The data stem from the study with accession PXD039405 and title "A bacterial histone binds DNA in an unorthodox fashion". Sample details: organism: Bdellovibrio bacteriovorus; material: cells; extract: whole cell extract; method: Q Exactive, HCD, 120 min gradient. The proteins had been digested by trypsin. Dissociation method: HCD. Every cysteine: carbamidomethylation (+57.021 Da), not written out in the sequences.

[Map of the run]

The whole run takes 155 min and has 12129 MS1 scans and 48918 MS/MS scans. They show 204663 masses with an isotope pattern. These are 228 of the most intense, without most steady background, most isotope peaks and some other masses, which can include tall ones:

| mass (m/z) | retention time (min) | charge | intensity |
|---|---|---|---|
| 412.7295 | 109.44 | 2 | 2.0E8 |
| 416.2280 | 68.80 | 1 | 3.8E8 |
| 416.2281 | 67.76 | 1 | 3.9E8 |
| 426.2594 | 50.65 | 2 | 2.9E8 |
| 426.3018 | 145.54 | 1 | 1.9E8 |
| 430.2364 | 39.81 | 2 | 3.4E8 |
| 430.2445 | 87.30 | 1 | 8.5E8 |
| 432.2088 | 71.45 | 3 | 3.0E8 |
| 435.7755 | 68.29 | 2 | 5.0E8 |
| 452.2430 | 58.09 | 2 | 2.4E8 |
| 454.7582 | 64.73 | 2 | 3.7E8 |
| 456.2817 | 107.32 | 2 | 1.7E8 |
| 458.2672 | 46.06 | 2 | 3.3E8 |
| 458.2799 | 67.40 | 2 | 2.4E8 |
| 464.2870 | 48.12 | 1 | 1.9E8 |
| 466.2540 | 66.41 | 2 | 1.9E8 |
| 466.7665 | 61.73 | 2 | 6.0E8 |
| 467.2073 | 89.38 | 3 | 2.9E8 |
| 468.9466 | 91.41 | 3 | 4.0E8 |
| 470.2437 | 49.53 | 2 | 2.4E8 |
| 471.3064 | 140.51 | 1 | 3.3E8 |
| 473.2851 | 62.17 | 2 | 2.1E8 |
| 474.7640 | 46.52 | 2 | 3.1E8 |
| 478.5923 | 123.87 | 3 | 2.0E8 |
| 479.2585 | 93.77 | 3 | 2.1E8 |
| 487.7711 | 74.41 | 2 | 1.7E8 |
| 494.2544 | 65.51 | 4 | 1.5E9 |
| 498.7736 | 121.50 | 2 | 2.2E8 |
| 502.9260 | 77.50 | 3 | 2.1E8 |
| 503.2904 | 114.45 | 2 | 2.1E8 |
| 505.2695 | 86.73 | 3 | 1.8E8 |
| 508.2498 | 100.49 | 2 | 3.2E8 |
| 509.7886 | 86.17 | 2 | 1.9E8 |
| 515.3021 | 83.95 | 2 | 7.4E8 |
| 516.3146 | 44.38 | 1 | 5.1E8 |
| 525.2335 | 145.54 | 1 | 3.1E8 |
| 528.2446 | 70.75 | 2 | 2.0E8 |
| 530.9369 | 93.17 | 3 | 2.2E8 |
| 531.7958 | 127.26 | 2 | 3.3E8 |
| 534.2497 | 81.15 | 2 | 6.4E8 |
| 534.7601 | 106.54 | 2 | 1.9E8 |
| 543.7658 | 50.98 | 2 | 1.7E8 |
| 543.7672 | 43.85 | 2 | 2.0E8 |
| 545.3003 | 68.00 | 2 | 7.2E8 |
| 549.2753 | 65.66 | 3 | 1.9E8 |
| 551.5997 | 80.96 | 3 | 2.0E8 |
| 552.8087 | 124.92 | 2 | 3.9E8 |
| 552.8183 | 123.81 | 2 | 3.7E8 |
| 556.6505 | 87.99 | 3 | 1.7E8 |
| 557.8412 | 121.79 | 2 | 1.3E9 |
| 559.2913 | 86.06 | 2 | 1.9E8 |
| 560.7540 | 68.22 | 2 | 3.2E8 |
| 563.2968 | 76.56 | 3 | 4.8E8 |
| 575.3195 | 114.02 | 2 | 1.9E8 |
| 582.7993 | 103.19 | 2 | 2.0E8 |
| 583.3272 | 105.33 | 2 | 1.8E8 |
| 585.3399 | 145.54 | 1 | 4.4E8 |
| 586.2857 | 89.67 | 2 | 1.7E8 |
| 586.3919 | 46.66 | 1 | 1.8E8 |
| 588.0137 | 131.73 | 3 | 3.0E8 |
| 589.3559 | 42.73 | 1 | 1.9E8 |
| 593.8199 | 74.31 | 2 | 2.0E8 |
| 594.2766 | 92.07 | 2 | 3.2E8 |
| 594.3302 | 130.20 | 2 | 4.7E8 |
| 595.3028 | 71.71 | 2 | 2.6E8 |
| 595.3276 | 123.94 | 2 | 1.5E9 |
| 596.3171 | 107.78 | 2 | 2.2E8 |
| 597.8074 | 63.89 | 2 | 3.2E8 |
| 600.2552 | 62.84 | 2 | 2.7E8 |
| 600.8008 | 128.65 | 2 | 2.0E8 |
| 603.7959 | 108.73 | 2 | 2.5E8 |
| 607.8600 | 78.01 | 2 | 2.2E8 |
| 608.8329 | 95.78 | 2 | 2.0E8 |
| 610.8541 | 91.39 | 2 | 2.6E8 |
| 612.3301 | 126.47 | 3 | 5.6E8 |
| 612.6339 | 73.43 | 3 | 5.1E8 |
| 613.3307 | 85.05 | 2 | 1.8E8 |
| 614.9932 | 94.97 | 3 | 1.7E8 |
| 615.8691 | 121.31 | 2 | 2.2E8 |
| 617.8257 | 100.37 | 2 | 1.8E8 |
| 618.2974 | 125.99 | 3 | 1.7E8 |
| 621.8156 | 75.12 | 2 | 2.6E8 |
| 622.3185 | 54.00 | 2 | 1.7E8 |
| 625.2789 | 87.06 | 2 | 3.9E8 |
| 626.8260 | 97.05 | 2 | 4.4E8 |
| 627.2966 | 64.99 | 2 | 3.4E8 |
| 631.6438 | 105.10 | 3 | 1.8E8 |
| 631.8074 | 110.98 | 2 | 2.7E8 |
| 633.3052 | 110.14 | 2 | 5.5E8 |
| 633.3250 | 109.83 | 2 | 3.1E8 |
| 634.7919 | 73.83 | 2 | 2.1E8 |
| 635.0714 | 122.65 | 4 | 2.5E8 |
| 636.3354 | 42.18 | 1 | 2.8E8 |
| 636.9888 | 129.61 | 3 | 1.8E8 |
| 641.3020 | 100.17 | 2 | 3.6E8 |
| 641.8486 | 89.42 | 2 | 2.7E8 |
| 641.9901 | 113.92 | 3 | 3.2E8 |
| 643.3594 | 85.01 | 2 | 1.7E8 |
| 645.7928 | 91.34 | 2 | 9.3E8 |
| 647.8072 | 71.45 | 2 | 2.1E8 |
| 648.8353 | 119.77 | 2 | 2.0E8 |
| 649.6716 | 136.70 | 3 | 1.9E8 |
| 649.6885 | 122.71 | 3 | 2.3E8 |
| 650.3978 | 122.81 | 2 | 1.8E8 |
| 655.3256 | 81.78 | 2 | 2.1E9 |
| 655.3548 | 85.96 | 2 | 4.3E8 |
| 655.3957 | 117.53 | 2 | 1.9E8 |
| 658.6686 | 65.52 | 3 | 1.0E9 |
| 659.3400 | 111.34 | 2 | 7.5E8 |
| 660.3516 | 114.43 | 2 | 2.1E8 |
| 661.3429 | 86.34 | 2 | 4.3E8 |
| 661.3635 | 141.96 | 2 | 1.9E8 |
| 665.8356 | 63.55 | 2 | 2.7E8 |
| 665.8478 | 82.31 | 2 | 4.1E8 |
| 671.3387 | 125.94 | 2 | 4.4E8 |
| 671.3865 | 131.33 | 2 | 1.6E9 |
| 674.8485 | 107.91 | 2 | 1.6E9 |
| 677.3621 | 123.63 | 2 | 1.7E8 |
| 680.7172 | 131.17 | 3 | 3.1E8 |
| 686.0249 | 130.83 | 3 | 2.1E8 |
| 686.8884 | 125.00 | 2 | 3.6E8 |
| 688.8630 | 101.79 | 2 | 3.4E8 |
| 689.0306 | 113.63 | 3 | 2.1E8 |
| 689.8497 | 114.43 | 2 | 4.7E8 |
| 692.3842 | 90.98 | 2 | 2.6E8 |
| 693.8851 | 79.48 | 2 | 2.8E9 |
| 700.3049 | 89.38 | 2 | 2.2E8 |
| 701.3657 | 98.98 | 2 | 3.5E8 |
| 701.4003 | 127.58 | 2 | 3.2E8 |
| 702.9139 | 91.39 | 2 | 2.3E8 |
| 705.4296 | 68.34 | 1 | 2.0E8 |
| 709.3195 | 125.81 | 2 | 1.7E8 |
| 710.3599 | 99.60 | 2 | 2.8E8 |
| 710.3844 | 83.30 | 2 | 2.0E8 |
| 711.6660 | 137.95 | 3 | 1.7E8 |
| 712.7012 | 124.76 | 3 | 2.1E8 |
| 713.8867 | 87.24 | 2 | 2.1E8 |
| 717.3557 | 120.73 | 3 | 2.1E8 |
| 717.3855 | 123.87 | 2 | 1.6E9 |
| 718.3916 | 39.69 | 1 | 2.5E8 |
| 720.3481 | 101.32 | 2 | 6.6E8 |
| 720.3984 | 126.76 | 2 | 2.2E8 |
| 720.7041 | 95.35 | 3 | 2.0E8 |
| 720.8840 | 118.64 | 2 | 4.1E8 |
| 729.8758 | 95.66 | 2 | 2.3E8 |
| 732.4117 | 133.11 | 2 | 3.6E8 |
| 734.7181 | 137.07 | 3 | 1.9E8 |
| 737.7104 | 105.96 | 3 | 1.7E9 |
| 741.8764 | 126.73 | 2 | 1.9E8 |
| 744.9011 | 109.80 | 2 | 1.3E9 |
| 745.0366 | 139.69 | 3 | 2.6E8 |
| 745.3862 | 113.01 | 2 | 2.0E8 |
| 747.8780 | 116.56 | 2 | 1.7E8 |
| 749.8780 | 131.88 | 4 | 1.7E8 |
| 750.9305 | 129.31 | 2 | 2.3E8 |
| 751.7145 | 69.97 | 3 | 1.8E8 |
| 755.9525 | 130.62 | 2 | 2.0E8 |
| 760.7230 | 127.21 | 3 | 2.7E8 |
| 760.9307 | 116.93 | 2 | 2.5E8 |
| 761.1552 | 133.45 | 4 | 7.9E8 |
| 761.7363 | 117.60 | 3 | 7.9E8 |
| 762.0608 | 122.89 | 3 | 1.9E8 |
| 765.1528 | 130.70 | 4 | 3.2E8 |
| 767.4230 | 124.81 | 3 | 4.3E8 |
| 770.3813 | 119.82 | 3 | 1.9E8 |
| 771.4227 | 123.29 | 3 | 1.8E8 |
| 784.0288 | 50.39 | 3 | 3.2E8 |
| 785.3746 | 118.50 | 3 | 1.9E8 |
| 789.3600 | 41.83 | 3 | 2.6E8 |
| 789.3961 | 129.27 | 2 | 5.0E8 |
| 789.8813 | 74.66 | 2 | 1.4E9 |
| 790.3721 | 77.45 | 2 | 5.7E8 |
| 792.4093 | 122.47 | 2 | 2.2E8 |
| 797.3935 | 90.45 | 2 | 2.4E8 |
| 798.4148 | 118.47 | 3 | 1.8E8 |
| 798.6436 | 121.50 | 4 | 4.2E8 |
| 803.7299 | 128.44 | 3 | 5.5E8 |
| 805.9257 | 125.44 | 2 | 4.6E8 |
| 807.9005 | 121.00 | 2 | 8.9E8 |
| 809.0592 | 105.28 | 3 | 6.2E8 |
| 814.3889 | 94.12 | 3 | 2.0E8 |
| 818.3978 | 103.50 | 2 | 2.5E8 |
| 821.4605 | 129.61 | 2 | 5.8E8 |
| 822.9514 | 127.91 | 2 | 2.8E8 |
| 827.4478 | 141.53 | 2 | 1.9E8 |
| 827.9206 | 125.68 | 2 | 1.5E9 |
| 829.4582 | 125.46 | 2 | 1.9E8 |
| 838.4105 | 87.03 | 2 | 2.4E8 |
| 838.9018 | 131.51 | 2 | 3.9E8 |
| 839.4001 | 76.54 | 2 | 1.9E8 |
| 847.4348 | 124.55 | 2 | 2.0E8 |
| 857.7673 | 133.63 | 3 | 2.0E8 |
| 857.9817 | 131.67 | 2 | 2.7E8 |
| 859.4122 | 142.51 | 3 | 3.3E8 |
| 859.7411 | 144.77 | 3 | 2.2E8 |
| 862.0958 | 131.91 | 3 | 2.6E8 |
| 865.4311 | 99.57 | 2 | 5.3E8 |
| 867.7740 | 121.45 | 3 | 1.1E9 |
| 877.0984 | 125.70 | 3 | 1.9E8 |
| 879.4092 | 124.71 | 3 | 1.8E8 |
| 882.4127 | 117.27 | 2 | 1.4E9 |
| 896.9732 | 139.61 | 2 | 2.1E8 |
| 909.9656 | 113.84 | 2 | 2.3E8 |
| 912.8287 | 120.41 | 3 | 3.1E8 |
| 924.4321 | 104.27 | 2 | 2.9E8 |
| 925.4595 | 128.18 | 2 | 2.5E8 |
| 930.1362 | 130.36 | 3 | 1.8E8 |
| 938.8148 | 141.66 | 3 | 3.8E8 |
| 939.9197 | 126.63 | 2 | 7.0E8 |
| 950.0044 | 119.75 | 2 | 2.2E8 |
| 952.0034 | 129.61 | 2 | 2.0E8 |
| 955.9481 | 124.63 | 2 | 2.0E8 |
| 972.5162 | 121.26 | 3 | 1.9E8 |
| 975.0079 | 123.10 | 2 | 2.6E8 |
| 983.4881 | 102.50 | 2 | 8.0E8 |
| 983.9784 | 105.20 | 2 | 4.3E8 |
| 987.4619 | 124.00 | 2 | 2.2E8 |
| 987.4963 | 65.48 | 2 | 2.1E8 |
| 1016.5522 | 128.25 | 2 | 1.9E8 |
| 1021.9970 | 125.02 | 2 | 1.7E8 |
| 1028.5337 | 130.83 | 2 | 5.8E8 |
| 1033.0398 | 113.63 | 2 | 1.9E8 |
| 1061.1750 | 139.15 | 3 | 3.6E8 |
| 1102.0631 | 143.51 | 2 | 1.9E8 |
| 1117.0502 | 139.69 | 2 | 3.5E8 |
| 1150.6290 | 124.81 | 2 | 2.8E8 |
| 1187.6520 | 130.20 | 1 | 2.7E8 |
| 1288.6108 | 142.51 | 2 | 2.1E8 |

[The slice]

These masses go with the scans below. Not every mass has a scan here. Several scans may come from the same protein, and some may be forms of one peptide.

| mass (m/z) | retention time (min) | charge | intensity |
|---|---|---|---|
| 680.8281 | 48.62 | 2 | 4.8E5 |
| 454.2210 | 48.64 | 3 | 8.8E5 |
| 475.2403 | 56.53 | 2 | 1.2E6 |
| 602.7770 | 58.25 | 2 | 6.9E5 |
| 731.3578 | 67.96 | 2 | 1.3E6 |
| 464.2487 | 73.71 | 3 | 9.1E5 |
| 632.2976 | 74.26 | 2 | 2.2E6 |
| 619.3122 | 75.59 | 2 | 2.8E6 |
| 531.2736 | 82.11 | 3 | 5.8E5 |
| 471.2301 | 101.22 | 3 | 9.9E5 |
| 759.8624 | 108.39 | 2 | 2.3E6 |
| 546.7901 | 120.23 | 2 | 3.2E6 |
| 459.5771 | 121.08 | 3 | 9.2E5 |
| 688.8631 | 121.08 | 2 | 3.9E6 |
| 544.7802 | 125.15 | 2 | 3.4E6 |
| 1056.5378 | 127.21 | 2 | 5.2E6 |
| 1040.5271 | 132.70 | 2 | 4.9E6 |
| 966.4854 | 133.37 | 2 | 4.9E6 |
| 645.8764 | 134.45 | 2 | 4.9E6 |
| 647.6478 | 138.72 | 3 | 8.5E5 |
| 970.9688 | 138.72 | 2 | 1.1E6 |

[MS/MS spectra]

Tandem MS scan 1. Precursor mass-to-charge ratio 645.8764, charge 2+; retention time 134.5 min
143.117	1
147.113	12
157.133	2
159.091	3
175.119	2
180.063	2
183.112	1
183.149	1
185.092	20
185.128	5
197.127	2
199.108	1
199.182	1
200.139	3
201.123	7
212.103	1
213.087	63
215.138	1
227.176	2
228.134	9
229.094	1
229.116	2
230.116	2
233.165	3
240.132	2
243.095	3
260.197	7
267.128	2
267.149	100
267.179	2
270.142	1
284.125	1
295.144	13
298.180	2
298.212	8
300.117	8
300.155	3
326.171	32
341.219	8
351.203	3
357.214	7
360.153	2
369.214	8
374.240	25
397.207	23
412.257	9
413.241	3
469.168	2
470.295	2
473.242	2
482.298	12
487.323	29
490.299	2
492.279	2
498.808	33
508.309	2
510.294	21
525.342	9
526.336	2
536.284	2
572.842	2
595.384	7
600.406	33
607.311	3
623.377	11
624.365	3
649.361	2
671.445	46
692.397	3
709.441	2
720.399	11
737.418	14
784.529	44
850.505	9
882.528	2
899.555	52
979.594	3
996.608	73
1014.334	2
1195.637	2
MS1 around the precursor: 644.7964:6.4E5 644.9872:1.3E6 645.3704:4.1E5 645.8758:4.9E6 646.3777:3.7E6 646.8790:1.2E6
Hits:
  FFPDLALLNIK [99%]
Protein: Cis/trans isomerase (cti, Q6MMH8)
Labelled peaks: 267.149 a_2, 996.608 y_9, 213.087 PD internal, 899.555 y_8, 671.445 y_6, 784.529 y_7, 600.406 y_5, 498.808 y_9++, 326.171 PDL internal, 487.323 y_4, 374.240 y_3, 397.207 PDLA internal, 510.294 PDLAL internal, 185.092 PD-CO internal, 295.144 b_2, 147.113 y_1, 623.377 PDLALL internal, 228.134 LN internal, 412.257 ALLN internal, 341.219 LLN internal, 298.212 LAL internal, 201.123 DL-CO internal, 357.214 y_3-NH3, 260.197 y_2, 185.128 LA internal, 413.241 DLAL internal, 300.155 DLA internal, 200.139 LN-CO internal, 490.299 y_9-NH3++, 470.295 y_4-NH3, 882.528 y_8-NH3, 157.133 LA-CO internal, 229.116 DL internal, 473.242 FPDL internal, 360.153 FPD internal, 227.176 LL internal, 199.182 LL-CO internal

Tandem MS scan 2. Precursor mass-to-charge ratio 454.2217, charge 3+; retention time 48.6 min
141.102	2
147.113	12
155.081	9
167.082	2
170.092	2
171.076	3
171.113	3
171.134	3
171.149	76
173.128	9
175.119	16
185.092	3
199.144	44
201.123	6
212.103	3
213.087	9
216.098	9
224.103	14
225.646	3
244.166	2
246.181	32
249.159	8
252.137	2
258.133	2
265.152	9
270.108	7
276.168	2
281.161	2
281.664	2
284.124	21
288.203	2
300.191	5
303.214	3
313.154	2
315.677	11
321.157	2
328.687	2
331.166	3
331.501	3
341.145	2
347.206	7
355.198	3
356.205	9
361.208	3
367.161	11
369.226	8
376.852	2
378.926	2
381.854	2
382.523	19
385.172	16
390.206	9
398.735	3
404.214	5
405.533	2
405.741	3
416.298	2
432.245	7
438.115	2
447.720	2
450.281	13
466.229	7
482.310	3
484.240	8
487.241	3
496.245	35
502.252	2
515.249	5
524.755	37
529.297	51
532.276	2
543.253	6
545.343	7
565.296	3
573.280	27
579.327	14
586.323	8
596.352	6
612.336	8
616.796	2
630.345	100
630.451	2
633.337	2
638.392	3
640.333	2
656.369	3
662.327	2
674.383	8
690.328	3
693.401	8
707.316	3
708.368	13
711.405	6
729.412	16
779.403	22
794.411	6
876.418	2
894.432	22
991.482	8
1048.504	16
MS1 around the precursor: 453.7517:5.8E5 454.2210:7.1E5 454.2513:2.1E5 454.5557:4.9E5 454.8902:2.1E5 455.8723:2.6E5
Hits:
  AGSPGPDAEEFKR [99%]
Protein: Cis/trans isomerase (cti, Q6MMH8)
Labelled peaks: 524.755 y_9++, 496.245 y_8++, 573.280 y_10++, 894.432 y_7, 779.403 y_6, 284.124 PDA internal, 382.523 y_10+++, 1048.504 y_9, 175.119 y_1, 579.327 y_4, 708.368 y_5, 450.281 y_3, 367.161 PGPD internal, 390.206 y_6++, 216.098 b_3, 991.482 y_8, 270.108 GPD internal, 303.214 y_2, 225.646 y_3++, 487.241 y_8-H2O++, 876.418 y_7-H2O, 313.154 b_4, 281.161 y_4-H2O++, 447.720 y_7++, 341.145 GPDA internal, 616.796 y_11++

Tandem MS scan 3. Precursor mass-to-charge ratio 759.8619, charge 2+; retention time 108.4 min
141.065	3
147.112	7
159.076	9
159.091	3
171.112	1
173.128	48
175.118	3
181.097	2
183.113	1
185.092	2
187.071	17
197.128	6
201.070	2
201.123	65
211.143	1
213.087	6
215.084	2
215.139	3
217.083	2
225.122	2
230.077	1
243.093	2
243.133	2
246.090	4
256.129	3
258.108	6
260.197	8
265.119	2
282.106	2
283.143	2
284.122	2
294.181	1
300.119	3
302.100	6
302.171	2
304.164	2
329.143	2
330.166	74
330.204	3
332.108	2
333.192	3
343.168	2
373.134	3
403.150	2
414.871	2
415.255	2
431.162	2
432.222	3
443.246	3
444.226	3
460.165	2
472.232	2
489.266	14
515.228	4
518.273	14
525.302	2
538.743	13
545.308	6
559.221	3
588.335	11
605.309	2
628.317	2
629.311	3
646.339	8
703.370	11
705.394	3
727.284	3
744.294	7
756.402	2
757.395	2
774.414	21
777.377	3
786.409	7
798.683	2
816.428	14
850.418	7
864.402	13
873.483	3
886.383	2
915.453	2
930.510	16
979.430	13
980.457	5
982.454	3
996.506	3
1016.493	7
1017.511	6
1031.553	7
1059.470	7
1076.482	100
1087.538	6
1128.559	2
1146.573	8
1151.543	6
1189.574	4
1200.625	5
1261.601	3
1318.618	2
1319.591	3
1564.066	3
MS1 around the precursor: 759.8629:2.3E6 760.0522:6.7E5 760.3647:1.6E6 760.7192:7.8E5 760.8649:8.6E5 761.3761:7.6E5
Hits:
  SLEIPDSMQGQWK [90%]
Protein: Cis/trans isomerase (cti, Q6MMH8)
Labelled peaks: 1076.482 y_9, 330.166 b_3, 201.123 b_2, 173.128 a_2, 518.273 y_4, 979.430 y_8, 864.402 y_7, 538.743 y_9++, 646.339 y_5, 147.112 y_1, 1059.470 y_9-NH3, 213.087 PD internal, 1189.574 y_10, 159.091 imm(W), 215.139 LE-CO internal, 333.192 y_2, 444.226 y_3-NH3, 559.221 PDSMQ internal, 443.246 b_4, 629.311 y_5-NH3, 300.119 PDS internal, 777.377 y_6, 1318.618 y_11, 302.171 a_3, 243.133 LE internal, 282.106 PDS-H2O internal, 431.162 PDSM internal, 415.255 a_4, 225.122 LE-H2O internal, 185.092 PD-CO internal, 183.113 b_2-H2O, 211.143 IP internal

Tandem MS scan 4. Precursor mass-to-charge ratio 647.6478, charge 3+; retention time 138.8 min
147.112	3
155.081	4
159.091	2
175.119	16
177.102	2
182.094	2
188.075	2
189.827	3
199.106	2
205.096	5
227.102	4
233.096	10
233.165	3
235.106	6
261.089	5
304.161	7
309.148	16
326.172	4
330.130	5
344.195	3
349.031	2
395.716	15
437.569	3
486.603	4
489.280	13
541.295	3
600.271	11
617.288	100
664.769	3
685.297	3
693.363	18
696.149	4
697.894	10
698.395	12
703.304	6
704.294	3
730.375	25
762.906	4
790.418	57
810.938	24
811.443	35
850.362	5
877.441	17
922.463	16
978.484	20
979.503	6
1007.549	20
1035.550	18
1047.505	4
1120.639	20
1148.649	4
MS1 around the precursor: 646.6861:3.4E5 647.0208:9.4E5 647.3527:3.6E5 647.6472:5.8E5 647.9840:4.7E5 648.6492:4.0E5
Hits:
  MEAEELFLTFLPSEER [99%]
Protein: Cis/trans isomerase (cti, Q6MMH8)
Labelled peaks: 617.288 y_5, 730.375 y_6, 978.484 y_8, 877.441 y_7, 175.119 y_1, 309.148 y_5++, 600.271 y_5-NH3, 233.096 a_2, 304.161 y_2, 703.304 b_6, 850.362 b_7, 330.130 EAE internal, 261.089 b_2

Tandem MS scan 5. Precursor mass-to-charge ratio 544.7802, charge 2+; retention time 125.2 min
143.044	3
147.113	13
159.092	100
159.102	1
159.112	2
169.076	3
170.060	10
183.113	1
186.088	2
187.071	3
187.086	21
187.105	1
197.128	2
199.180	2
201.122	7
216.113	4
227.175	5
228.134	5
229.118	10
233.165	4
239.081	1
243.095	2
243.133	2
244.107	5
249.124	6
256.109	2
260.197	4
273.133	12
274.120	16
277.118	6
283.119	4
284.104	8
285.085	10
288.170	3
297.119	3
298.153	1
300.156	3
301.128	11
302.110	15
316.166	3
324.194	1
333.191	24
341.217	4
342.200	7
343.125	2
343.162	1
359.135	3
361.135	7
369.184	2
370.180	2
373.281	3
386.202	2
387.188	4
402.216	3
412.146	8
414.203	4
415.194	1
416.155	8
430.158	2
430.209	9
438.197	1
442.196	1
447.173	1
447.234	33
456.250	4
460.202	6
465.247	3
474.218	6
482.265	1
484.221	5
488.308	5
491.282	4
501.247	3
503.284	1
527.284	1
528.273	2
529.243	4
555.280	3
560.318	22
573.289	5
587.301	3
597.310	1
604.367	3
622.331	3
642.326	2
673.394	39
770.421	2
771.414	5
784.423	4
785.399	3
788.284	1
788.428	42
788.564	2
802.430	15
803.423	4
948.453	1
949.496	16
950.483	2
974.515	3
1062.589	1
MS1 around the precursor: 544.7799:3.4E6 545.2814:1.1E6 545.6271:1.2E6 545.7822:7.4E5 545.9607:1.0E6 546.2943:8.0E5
Hits:
  GGWDLINWK [99%]
Protein: Cis/trans isomerase (cti, Q6MMH8)
Labelled peaks: 159.092 imm(W), 788.428 y_6, 673.394 y_5, 447.234 y_3, 333.191 y_2, 560.318 y_4, 274.120 WD-CO internal, 302.110 WD internal, 147.113 y_1, 273.133 a_3, 301.128 b_3, 229.118 DL internal, 430.209 y_3-NH3, 416.155 b_4, 342.200 DLI internal, 201.122 DL-CO internal, 228.134 IN internal, 244.107 GW internal, 227.175 LI internal, 216.113 GW-CO internal, 341.217 LIN internal, 529.243 b_5, 283.119 b_3-H2O, 316.166 y_2-NH3, 359.135 GWD internal, 501.247 a_5, 974.515 y_7, 770.421 y_6-H2O, 199.180 LI-CO internal, 642.326 b_6, 386.202 y_6-NH3++, 415.194 WDL internal

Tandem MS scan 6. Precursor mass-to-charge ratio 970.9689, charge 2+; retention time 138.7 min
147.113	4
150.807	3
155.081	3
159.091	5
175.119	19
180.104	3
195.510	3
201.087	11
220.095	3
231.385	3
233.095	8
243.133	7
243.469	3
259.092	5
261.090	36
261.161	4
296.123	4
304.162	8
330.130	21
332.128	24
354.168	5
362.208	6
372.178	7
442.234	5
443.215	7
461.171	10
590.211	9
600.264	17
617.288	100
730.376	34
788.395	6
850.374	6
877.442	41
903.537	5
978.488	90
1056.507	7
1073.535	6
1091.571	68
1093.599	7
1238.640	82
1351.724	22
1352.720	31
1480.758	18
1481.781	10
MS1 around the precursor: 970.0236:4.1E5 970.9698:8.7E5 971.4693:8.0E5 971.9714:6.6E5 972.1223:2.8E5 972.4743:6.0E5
Same neutral mass as scan 4, at another charge and at about the same time. Recurring here: that scan's b_2, y_1, y_2, y_5, y_6, y_7 and y_8.
Hits:
  MEAEELFLTFLPSEER [99%]
Protein: Cis/trans isomerase (cti, Q6MMH8)
Labelled peaks: 617.288 y_5, 978.488 y_8, 1238.640 y_10, 1091.571 y_9, 877.442 y_7, 261.090 b_2, 730.376 y_6, 1352.720 y_11 isotope, 332.128 b_3, 1351.724 y_11, 330.130 EAE internal, 175.119 y_1, 1480.758 y_12, 600.264 y_5-NH3, 201.087 EA internal, 461.171 b_4, 590.211 b_5, 233.095 a_2, 304.162 y_2, 243.133 EL internal, 372.178 EEL internal, 443.215 AEEL internal, 362.208 FLT internal, 354.168 EEL-H2O internal, 259.092 EE internal, 261.161 LF internal

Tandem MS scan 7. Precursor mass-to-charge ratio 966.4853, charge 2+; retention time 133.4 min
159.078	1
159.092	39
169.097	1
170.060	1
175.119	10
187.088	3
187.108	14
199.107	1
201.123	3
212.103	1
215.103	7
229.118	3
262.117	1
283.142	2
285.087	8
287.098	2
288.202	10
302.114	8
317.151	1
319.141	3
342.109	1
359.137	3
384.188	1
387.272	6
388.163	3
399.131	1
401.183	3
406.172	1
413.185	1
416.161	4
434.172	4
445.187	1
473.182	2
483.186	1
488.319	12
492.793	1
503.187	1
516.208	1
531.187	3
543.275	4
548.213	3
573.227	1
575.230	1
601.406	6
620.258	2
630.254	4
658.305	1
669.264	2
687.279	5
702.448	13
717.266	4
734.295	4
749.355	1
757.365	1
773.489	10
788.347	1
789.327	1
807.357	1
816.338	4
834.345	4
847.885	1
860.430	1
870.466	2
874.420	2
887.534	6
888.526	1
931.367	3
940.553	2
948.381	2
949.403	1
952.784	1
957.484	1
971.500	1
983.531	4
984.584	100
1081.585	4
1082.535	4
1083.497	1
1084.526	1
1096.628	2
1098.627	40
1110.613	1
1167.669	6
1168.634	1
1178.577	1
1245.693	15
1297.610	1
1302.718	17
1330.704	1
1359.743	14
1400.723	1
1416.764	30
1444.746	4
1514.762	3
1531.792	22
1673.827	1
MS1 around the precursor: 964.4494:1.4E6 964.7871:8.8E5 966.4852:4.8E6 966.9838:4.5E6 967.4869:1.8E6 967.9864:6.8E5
Hits:
  DVWDGGGFNPNATLTVLR [99%]
Protein: Cis/trans isomerase (cti, Q6MMH8)
Labelled peaks: 984.584 y_9, 1098.627 y_10, 159.092 imm(W), 1416.764 y_14, 1531.792 y_15, 1302.718 y_12, 1245.693 y_11, 187.108 a_2, 1359.743 y_13, 702.448 y_6, 488.319 y_4, 175.119 y_1, 773.489 y_7, 288.202 y_2, 302.114 WD internal, 215.103 b_2, 887.534 y_8, 387.272 y_3, 601.406 y_5, 687.279 b_7, 1081.585 y_10-NH3, 630.254 b_6, 816.338 b_8-H2O, 834.345 b_8, 401.183 b_3, 201.123 TV internal, 359.137 WDG internal, 319.141 GFN internal, 931.367 b_9-NH3, 1514.762 y_15-NH3, 283.142 PNA internal, 948.381 b_9, 287.098 DGGG internal, 669.264 b_7-H2O, 516.208 b_4, 212.103 NP internal, 492.793 y_9++, 957.484 parent-H2O++, 262.117 FN internal, 384.188 PNAT internal, 573.227 b_5

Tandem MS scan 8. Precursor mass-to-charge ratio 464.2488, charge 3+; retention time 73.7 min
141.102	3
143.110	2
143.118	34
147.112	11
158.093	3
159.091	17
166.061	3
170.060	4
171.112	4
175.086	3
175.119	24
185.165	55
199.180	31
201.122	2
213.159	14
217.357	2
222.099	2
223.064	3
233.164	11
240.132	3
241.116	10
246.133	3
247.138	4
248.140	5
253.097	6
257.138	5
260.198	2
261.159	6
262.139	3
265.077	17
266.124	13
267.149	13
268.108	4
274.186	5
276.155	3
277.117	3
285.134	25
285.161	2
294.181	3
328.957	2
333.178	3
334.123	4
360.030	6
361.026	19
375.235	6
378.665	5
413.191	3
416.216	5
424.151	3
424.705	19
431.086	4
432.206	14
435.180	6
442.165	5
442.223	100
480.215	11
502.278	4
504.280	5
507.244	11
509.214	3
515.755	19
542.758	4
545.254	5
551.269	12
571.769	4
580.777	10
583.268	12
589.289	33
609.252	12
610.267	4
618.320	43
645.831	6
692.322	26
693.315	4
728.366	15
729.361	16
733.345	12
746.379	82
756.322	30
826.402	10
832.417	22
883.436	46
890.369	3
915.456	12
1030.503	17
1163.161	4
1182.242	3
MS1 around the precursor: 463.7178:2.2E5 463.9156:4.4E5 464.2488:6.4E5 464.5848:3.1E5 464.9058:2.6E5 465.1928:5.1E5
Hits:
  VLFFHQNETVR via the M+1 peak [99%]
Protein: Cis/trans isomerase (cti, Q6MMH8)
Labelled peaks: 442.223 y_7++, 746.379 y_6, 185.165 a_2, 883.436 y_7, 618.320 y_5, 589.289 y_9++, 285.134 FH internal, 175.119 y_1, 515.755 y_8++, 1030.503 y_8, 728.366 y_6-H2O, 213.159 b_2, 266.124 HQ internal, 507.244 y_8-NH3++, 233.164 LF-CO internal, 580.777 y_9-NH3++, 645.831 y_10++, 375.235 y_3, 261.159 LF internal, 504.280 y_4, 274.186 y_2, 257.138 FH-CO internal, 413.191 FHQ internal, 158.093 y_1-NH3, 201.122 TV internal

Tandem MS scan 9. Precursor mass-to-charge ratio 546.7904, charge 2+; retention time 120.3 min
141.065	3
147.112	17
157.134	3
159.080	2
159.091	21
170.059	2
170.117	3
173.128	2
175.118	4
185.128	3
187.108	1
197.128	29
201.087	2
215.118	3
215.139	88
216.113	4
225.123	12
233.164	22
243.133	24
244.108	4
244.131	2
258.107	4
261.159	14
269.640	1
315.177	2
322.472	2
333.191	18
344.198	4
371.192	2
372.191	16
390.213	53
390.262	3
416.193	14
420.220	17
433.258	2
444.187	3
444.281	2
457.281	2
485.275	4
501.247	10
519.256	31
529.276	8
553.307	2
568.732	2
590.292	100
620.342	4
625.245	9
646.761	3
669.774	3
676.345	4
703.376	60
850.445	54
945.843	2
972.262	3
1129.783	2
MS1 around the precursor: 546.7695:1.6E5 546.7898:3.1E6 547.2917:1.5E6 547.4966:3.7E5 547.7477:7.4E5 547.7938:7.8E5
Hits:
  ELFLAEGWK [99%]
Protein: Cis/trans isomerase (cti, Q6MMH8)
Labelled peaks: 590.292 y_5, 215.139 a_2, 850.445 y_7, 390.213 y_3, 519.256 y_4, 243.133 b_2, 233.164 LF-CO internal, 159.091 imm(W), 333.191 y_2, 147.112 y_1, 372.191 b_3-H2O, 261.159 LF internal, 225.123 b_2-H2O, 501.247 y_4-H2O, 258.107 AEG internal, 244.108 GW internal, 216.113 GW-CO internal, 485.275 b_4-H2O, 444.187 AEGW internal, 185.128 LA internal, 157.134 LA-CO internal, 371.192 LAEG internal, 201.087 AE internal

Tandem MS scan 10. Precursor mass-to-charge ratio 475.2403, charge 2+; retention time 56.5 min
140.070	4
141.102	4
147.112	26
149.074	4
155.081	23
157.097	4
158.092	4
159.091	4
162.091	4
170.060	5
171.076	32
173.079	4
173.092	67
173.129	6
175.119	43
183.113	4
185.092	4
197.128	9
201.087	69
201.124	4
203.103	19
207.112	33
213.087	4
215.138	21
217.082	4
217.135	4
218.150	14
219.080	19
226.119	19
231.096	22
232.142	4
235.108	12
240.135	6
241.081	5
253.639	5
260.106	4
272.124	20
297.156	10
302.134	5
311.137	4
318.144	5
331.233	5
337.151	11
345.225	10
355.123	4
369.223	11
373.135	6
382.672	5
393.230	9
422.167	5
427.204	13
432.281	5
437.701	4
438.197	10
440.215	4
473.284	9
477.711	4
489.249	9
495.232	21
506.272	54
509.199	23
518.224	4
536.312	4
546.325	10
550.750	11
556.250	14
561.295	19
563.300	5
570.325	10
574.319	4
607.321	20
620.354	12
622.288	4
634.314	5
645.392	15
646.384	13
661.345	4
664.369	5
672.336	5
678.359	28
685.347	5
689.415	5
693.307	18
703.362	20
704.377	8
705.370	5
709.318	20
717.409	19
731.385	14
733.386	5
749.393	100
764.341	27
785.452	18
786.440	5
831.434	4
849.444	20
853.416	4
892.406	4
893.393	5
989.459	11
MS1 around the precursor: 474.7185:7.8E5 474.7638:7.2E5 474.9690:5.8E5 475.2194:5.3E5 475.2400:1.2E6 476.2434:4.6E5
Hits:
  AEAATPFSR [99%]
Protein: Cis/trans isomerase (cti, Q6MMH8)
Labelled peaks: 749.393 y_7, 201.087 b_2, 173.092 a_2, 506.272 y_4, 175.119 y_1, 678.359 y_6, 607.321 y_5, 272.124 b_3, 731.385 y_7-H2O, 489.249 y_4-NH3, 253.639 y_4++, 158.092 y_1-NH3
Likely also present: SFTEAEIEPQAHEHDR [z=4] - 235.108 b_2, 427.204 y_3, 556.250 y_4, 693.307 y_5, 764.341 y_6, 892.406 y_7, 989.459 y_8

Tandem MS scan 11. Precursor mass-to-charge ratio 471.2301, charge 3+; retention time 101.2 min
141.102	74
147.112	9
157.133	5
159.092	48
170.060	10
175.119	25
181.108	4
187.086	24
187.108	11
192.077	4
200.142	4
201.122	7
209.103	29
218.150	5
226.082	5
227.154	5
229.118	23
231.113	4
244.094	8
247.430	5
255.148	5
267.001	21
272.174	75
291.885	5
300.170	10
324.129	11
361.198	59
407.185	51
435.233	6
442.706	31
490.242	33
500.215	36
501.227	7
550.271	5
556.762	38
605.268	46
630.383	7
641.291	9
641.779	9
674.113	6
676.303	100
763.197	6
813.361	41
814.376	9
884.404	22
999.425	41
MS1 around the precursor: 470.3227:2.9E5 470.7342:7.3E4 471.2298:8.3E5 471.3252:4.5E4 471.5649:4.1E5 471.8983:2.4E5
Hits:
  LWIDAHADEWR [99%]
Protein: Cis/trans isomerase (cti, Q6MMH8)
Labelled peaks: 676.303 y_5, 272.174 a_2, 361.198 y_2, 407.185 y_6++, 159.092 imm(W), 605.268 y_4, 813.361 y_6, 999.425 y_8, 556.762 y_9++, 500.215 y_8++, 490.242 y_3, 442.706 y_7++, 209.103 AH internal, 175.119 y_1, 229.118 ID internal, 884.404 y_7, 324.129 DAH internal, 300.170 b_2, 641.291 y_10-NH3++, 201.122 ID-CO internal, 181.108 AH-CO internal

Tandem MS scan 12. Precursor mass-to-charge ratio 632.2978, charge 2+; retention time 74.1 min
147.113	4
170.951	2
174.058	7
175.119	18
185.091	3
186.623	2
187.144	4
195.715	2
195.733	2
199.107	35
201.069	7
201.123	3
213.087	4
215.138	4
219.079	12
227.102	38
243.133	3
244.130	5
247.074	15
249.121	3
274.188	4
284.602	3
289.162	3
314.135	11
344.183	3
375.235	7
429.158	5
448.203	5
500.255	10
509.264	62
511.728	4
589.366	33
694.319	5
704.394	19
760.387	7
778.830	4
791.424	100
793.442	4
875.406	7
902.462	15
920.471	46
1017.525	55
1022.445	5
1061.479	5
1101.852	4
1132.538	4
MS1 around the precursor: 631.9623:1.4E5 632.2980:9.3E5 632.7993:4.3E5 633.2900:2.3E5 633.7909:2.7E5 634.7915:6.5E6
Hits:
  MDPESDTLTVR [99%]
Protein: Cis/trans isomerase (cti, Q6MMH8)
Labelled peaks: 791.424 y_7, 509.264 y_9++, 1017.525 y_9, 920.471 y_8, 227.102 PE internal, 199.107 PE-CO internal, 589.366 y_5, 704.394 y_6, 175.119 y_1, 247.074 b_2, 902.462 y_8-H2O, 219.079 a_2, 314.135 PES internal, 500.255 y_9-H2O++, 375.235 y_3, 429.158 DPES internal, 213.087 DP internal, 1132.538 y_10, 215.138 TL internal, 187.144 TL-CO internal, 274.188 y_2, 185.091 DP-CO internal, 344.183 y_6-NH3++, 201.123 TV internal

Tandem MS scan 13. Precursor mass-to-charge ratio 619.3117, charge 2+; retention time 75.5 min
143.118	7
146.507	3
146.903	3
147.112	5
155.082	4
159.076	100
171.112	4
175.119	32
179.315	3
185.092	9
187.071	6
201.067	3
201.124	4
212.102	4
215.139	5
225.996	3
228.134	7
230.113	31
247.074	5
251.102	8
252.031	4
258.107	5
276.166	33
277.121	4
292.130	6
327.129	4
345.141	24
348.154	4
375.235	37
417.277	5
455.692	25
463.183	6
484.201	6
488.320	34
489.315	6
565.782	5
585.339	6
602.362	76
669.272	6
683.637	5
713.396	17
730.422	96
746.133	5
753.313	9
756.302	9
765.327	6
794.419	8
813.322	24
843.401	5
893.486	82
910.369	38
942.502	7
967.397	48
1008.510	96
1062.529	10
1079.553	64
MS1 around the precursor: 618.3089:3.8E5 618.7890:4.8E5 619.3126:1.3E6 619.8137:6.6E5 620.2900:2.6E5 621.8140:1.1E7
Hits:
  SAADYQNLVTR [99%]
Protein: Cis/trans isomerase (cti, Q6MMH8)
Labelled peaks: 159.076 b_2, 1008.510 y_8, 730.422 y_6, 893.486 y_7, 602.362 y_5, 1079.553 y_9, 375.235 y_3, 488.320 y_4, 276.166 y_2, 175.119 y_1, 230.113 b_3, 345.141 b_4, 713.396 y_6-NH3, 1062.529 y_9-NH3, 228.134 NL internal, 187.071 AD internal, 585.339 y_5-NH3, 292.130 YQ internal, 258.107 AAD internal, 327.129 b_4-H2O, 201.124 VT internal, 212.102 b_3-H2O

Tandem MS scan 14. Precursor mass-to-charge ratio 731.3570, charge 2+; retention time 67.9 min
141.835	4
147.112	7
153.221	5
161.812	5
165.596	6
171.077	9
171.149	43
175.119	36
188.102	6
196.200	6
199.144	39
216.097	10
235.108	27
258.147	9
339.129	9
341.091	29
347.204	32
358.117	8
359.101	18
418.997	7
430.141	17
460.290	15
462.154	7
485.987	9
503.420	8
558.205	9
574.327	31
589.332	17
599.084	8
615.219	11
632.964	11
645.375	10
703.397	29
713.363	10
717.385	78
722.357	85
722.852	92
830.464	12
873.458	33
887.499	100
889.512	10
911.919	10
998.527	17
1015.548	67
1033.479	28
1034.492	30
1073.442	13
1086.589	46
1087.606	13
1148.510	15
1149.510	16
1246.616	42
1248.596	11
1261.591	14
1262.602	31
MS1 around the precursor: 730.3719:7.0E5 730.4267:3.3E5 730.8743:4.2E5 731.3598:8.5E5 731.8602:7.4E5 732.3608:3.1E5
Hits:
  QSCAQGIQEIATR [99%]
Protein: Cis/trans isomerase (cti, Q6MMH8)
Labelled peaks: 887.499 y_8, 722.852 parent-NH3++, 722.357 parent-H2O++, 717.385 y_6, 1015.548 y_9, 1086.589 y_10, 1246.616 y_11, 175.119 y_1, 347.204 y_3, 359.101 b_3-NH3, 430.141 b_4-NH3, 589.332 y_5, 998.527 y_9-NH3, 460.290 y_4, 830.464 y_7, 615.219 b_6-NH3, 216.097 b_2, 558.205 b_5-NH3, 358.117 b_3-H2O, 188.102 a_2
Likely also present: VVLDCGNGAGGSVVR [z=2] - 199.144 b_2, 574.327 y_6, 873.458 y_10, 1033.479 y_11, 1148.510 y_12, 1261.591 y_13

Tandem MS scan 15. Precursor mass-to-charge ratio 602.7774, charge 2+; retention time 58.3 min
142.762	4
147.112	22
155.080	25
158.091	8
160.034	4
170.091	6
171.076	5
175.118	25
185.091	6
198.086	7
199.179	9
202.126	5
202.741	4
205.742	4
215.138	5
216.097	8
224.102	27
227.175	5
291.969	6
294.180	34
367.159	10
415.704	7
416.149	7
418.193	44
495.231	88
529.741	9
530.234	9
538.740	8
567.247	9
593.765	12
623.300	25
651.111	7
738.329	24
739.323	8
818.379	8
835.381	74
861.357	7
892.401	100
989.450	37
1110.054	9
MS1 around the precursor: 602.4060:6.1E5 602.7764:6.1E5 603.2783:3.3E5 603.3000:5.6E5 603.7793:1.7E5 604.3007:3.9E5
Against scan 2, this peptide measures about 156.10 Da lighter. Recurring here: that scan's b_3. Moved by the same mass: scan 2's y_2 to 147.112 (y_1 here), y_3 to 294.180 (y_2 here), y_6 to 623.300 (y_5 here), y_7 to 738.329 (y_6 here), y_8 to 835.381 (y_7 here).
Hits:
  AGSPGPDAEEFK [99%]
Protein: Cis/trans isomerase (cti, Q6MMH8)
Labelled peaks: 892.401 y_8, 495.231 y_9++, 835.381 y_7, 418.193 y_7++, 989.450 y_9, 294.180 y_2, 623.300 y_5, 155.080 PG internal, 738.329 y_6, 147.112 y_1, 593.765 parent-H2O++, 367.159 PGPD internal, 529.741 y_10-H2O++, 530.234 y_10-NH3++, 216.097 b_3, 538.740 y_10++, 198.086 b_3-H2O, 185.091 SP internal

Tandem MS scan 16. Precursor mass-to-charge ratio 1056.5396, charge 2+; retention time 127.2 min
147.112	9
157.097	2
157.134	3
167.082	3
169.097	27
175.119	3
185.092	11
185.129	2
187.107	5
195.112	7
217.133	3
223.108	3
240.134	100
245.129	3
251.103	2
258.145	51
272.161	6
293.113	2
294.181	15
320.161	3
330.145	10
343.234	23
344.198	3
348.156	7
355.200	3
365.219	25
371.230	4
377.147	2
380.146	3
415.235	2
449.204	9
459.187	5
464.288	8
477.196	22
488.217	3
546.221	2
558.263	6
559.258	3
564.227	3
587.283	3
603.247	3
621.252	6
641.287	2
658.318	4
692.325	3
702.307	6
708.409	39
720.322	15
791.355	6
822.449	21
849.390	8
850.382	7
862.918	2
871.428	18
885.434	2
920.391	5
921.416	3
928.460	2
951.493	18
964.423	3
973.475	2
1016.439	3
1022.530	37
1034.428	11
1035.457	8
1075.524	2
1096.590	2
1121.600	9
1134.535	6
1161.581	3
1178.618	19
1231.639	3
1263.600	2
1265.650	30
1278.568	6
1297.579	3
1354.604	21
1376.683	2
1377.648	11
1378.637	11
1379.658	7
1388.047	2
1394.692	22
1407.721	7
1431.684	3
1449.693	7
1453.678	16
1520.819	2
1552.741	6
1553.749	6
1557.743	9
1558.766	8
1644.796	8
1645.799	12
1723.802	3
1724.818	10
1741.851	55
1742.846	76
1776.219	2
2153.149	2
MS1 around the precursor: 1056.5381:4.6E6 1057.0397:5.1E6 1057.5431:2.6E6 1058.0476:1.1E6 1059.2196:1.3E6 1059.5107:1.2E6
Hits:
  VSALPSYESGVAENPFVAFK [99%]
Protein: Cis/trans isomerase (cti, Q6MMH8)
Labelled peaks: 240.134 b_3-H2O, 1742.846 y_16 isotope, 1741.851 y_16, 258.145 b_3, 708.409 y_6, 1022.530 y_9, 1265.650 y_12, 169.097 b_2-H2O, 365.219 y_3, 343.234 a_4, 477.196 PSYE internal, 1394.692 y_13, 822.449 y_7, 1178.618 y_11, 871.428 y_16++, 951.493 y_8, 294.181 y_2, 1645.799 y_15 isotope, 185.092 PS internal, 1724.818 y_16-NH3, 330.145 PSY-H2O internal, 1121.600 y_10, 1557.743 y_14, 147.112 y_1, 464.288 y_4, 1644.796 y_15, 348.156 PSY internal, 272.161 SAL internal, 621.252 PSYESG internal, 187.107 b_2, 371.230 b_4, 344.198 PFV internal, 167.082 PS-H2O internal, 245.129 PF internal, 1161.581 b_12, 488.217 ENPF internal, 380.146 SYE internal, 217.133 PF-CO internal, 157.134 AL-CO internal, 564.227 PSYES internal, 223.108 SY-CO internal, 1376.683 y_13-H2O, 185.129 AL internal, 862.918 y_16-NH3++, 293.113 YE internal, 157.097 GV internal, 251.103 SY internal, 415.235 PFVA internal, 973.475 b_10-H2O

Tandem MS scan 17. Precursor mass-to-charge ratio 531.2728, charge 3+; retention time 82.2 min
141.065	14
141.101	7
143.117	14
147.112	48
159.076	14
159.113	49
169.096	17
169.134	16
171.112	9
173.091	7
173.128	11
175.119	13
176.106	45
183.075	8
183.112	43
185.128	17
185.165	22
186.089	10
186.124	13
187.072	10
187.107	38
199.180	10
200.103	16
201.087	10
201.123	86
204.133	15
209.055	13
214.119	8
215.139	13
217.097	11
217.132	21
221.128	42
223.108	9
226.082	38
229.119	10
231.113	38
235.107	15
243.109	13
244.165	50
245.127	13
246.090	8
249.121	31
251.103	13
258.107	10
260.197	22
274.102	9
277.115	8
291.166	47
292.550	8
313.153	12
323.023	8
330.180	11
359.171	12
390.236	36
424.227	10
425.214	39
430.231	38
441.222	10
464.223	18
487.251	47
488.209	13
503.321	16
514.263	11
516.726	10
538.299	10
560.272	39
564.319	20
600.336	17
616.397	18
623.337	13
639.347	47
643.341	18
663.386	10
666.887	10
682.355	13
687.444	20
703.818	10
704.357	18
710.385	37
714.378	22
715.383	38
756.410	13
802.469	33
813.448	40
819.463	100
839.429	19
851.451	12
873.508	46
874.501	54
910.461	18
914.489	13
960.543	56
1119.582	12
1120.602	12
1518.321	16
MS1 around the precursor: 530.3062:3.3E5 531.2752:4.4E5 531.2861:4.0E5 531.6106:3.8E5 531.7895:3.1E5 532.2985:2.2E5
Hits:
  AQAPSGAVAEATLYSR [90%]
Protein: Cis/trans isomerase (cti, Q6MMH8)
Labelled peaks: 639.347 y_5, 425.214 y_3, 710.385 y_6, 839.429 y_7, 910.461 y_8, 200.103 b_2, 682.355 b_8, 175.119 y_1, 245.127 y_2-NH3, 1119.582 y_11-H2O, 538.299 y_4, 183.075 b_2-NH3
Likely also present: VSADALLVSGK [z=2] - 147.112 y_1, 187.107 b_2, 204.133 y_2, 291.166 y_3, 390.236 y_4, 503.321 y_5, 687.444 y_7, 802.469 y_8, 873.508 y_9, 960.543 y_10

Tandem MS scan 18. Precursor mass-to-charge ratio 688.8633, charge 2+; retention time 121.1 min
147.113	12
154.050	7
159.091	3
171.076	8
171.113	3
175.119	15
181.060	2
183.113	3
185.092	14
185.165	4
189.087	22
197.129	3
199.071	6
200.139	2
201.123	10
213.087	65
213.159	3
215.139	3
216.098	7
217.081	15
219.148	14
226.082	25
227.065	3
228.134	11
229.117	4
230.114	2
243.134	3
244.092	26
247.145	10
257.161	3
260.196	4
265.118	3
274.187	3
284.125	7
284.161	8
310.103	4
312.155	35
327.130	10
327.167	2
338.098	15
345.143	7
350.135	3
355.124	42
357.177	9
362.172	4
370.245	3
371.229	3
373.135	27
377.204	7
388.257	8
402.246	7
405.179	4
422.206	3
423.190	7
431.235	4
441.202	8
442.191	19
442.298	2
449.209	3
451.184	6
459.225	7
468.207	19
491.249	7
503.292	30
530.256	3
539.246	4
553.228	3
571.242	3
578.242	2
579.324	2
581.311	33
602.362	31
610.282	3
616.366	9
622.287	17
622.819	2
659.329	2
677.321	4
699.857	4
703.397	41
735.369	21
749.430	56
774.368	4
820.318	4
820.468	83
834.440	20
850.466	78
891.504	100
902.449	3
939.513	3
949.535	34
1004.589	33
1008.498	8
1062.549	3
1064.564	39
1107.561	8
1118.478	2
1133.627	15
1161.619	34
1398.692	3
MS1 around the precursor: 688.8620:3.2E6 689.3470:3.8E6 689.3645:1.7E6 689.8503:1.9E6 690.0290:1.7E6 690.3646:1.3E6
Hits:
  ENELAAFVTQVR [99%]
Protein: Cis/trans isomerase (cti, Q6MMH8)
Labelled peaks: 891.504 y_8, 820.468 y_7, 749.430 y_6, 355.124 b_3-H2O, 1004.589 y_9, 602.362 y_5, 503.292 y_4, 373.135 b_3, 244.092 b_2, 226.082 b_2-H2O, 468.207 b_4-H2O, 1133.627 y_10, 175.119 y_1, 357.177 NEL internal, 402.246 y_3, 216.098 a_2, 345.143 a_3, 539.246 b_5-H2O, 274.187 y_2, 257.161 y_2-NH3, 610.282 b_6-H2O, 227.065 b_2-NH3

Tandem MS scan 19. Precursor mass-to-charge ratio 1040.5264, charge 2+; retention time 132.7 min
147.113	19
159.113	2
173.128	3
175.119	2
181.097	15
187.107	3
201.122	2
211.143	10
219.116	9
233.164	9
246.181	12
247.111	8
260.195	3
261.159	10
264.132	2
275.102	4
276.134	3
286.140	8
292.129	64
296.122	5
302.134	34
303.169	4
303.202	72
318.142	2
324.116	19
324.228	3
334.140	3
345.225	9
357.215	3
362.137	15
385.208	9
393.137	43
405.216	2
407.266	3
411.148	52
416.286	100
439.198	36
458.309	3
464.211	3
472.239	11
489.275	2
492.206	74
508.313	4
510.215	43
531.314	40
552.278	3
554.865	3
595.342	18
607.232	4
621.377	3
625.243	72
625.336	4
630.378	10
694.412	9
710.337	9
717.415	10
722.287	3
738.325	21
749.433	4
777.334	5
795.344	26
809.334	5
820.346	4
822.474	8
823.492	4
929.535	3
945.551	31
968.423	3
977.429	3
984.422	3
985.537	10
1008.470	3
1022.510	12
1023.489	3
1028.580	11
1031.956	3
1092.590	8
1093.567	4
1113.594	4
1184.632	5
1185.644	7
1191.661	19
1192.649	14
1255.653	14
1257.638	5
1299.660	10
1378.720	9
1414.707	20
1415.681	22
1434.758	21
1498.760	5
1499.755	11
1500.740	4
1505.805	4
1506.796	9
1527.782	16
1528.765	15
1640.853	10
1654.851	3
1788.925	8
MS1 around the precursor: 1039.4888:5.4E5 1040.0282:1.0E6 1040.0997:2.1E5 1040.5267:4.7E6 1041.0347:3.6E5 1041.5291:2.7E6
Hits:
  YQFLLDDAQYQVSTFIK via the M+1 peak [99%]
Protein: Cis/trans isomerase (cti, Q6MMH8)
Labelled peaks: 292.129 b_2, 439.198 b_3, 147.113 y_1, 595.342 y_5, 1527.782 y_13, 985.537 y_8, 1299.660 y_11, 1640.853 y_14, 694.412 y_6, 822.474 y_7, 1185.644 y_10 isotope, 1184.632 y_10, 275.102 b_2-NH3, 508.313 y_4, 1113.594 y_9, 260.195 y_2, 552.278 b_4, 407.266 y_3, 264.132 a_2

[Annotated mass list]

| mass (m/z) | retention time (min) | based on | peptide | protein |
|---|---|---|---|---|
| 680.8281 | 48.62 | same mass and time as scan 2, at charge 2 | AGSPGPDAEEFKR | cti |
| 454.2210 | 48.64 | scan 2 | AGSPGPDAEEFKR | cti |
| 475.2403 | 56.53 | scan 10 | AEAATPFSR | cti |
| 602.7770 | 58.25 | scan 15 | AGSPGPDAEEFK | cti |
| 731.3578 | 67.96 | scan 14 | QSCAQGIQEIATR | cti |
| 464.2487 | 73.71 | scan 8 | VLFFHQNETVR via the M+1 peak | cti |
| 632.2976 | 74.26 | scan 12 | MDPESDTLTVR | cti |
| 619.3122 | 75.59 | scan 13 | SAADYQNLVTR | cti |
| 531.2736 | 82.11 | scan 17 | AQAPSGAVAEATLYSR | cti |
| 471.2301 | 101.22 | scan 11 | LWIDAHADEWR | cti |
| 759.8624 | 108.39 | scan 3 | SLEIPDSMQGQWK | cti |
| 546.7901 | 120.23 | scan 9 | ELFLAEGWK | cti |
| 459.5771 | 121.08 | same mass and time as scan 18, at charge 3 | ENELAAFVTQVR | cti |
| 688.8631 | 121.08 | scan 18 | ENELAAFVTQVR | cti |
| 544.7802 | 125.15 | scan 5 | GGWDLINWK | cti |
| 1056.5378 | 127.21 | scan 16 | VSALPSYESGVAENPFVAFK | cti |
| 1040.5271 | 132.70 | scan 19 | YQFLLDDAQYQVSTFIK via the M+1 peak | cti |
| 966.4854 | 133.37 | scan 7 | DVWDGGGFNPNATLTVLR | cti |
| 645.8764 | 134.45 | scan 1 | FFPDLALLNIK | cti |
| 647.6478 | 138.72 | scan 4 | MEAEELFLTFLPSEER | cti |
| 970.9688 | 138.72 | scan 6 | MEAEELFLTFLPSEER | cti |

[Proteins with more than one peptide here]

- Scans 1, 2, 3, 4, 5, 6, 7, 8, 9, 10, 11, 12, 13, 14, 15, 16, 17, 18 and 19: 18 peptides of Cis/trans isomerase (cti, Q6MMH8). These scans cover residues 42-57, 111-121, 204-216, 275-287, 329-357, 365-381, 473-490, 549-564, 612-644, 660-679, 708-718, 734-745 and 749-759 of its 799 residues.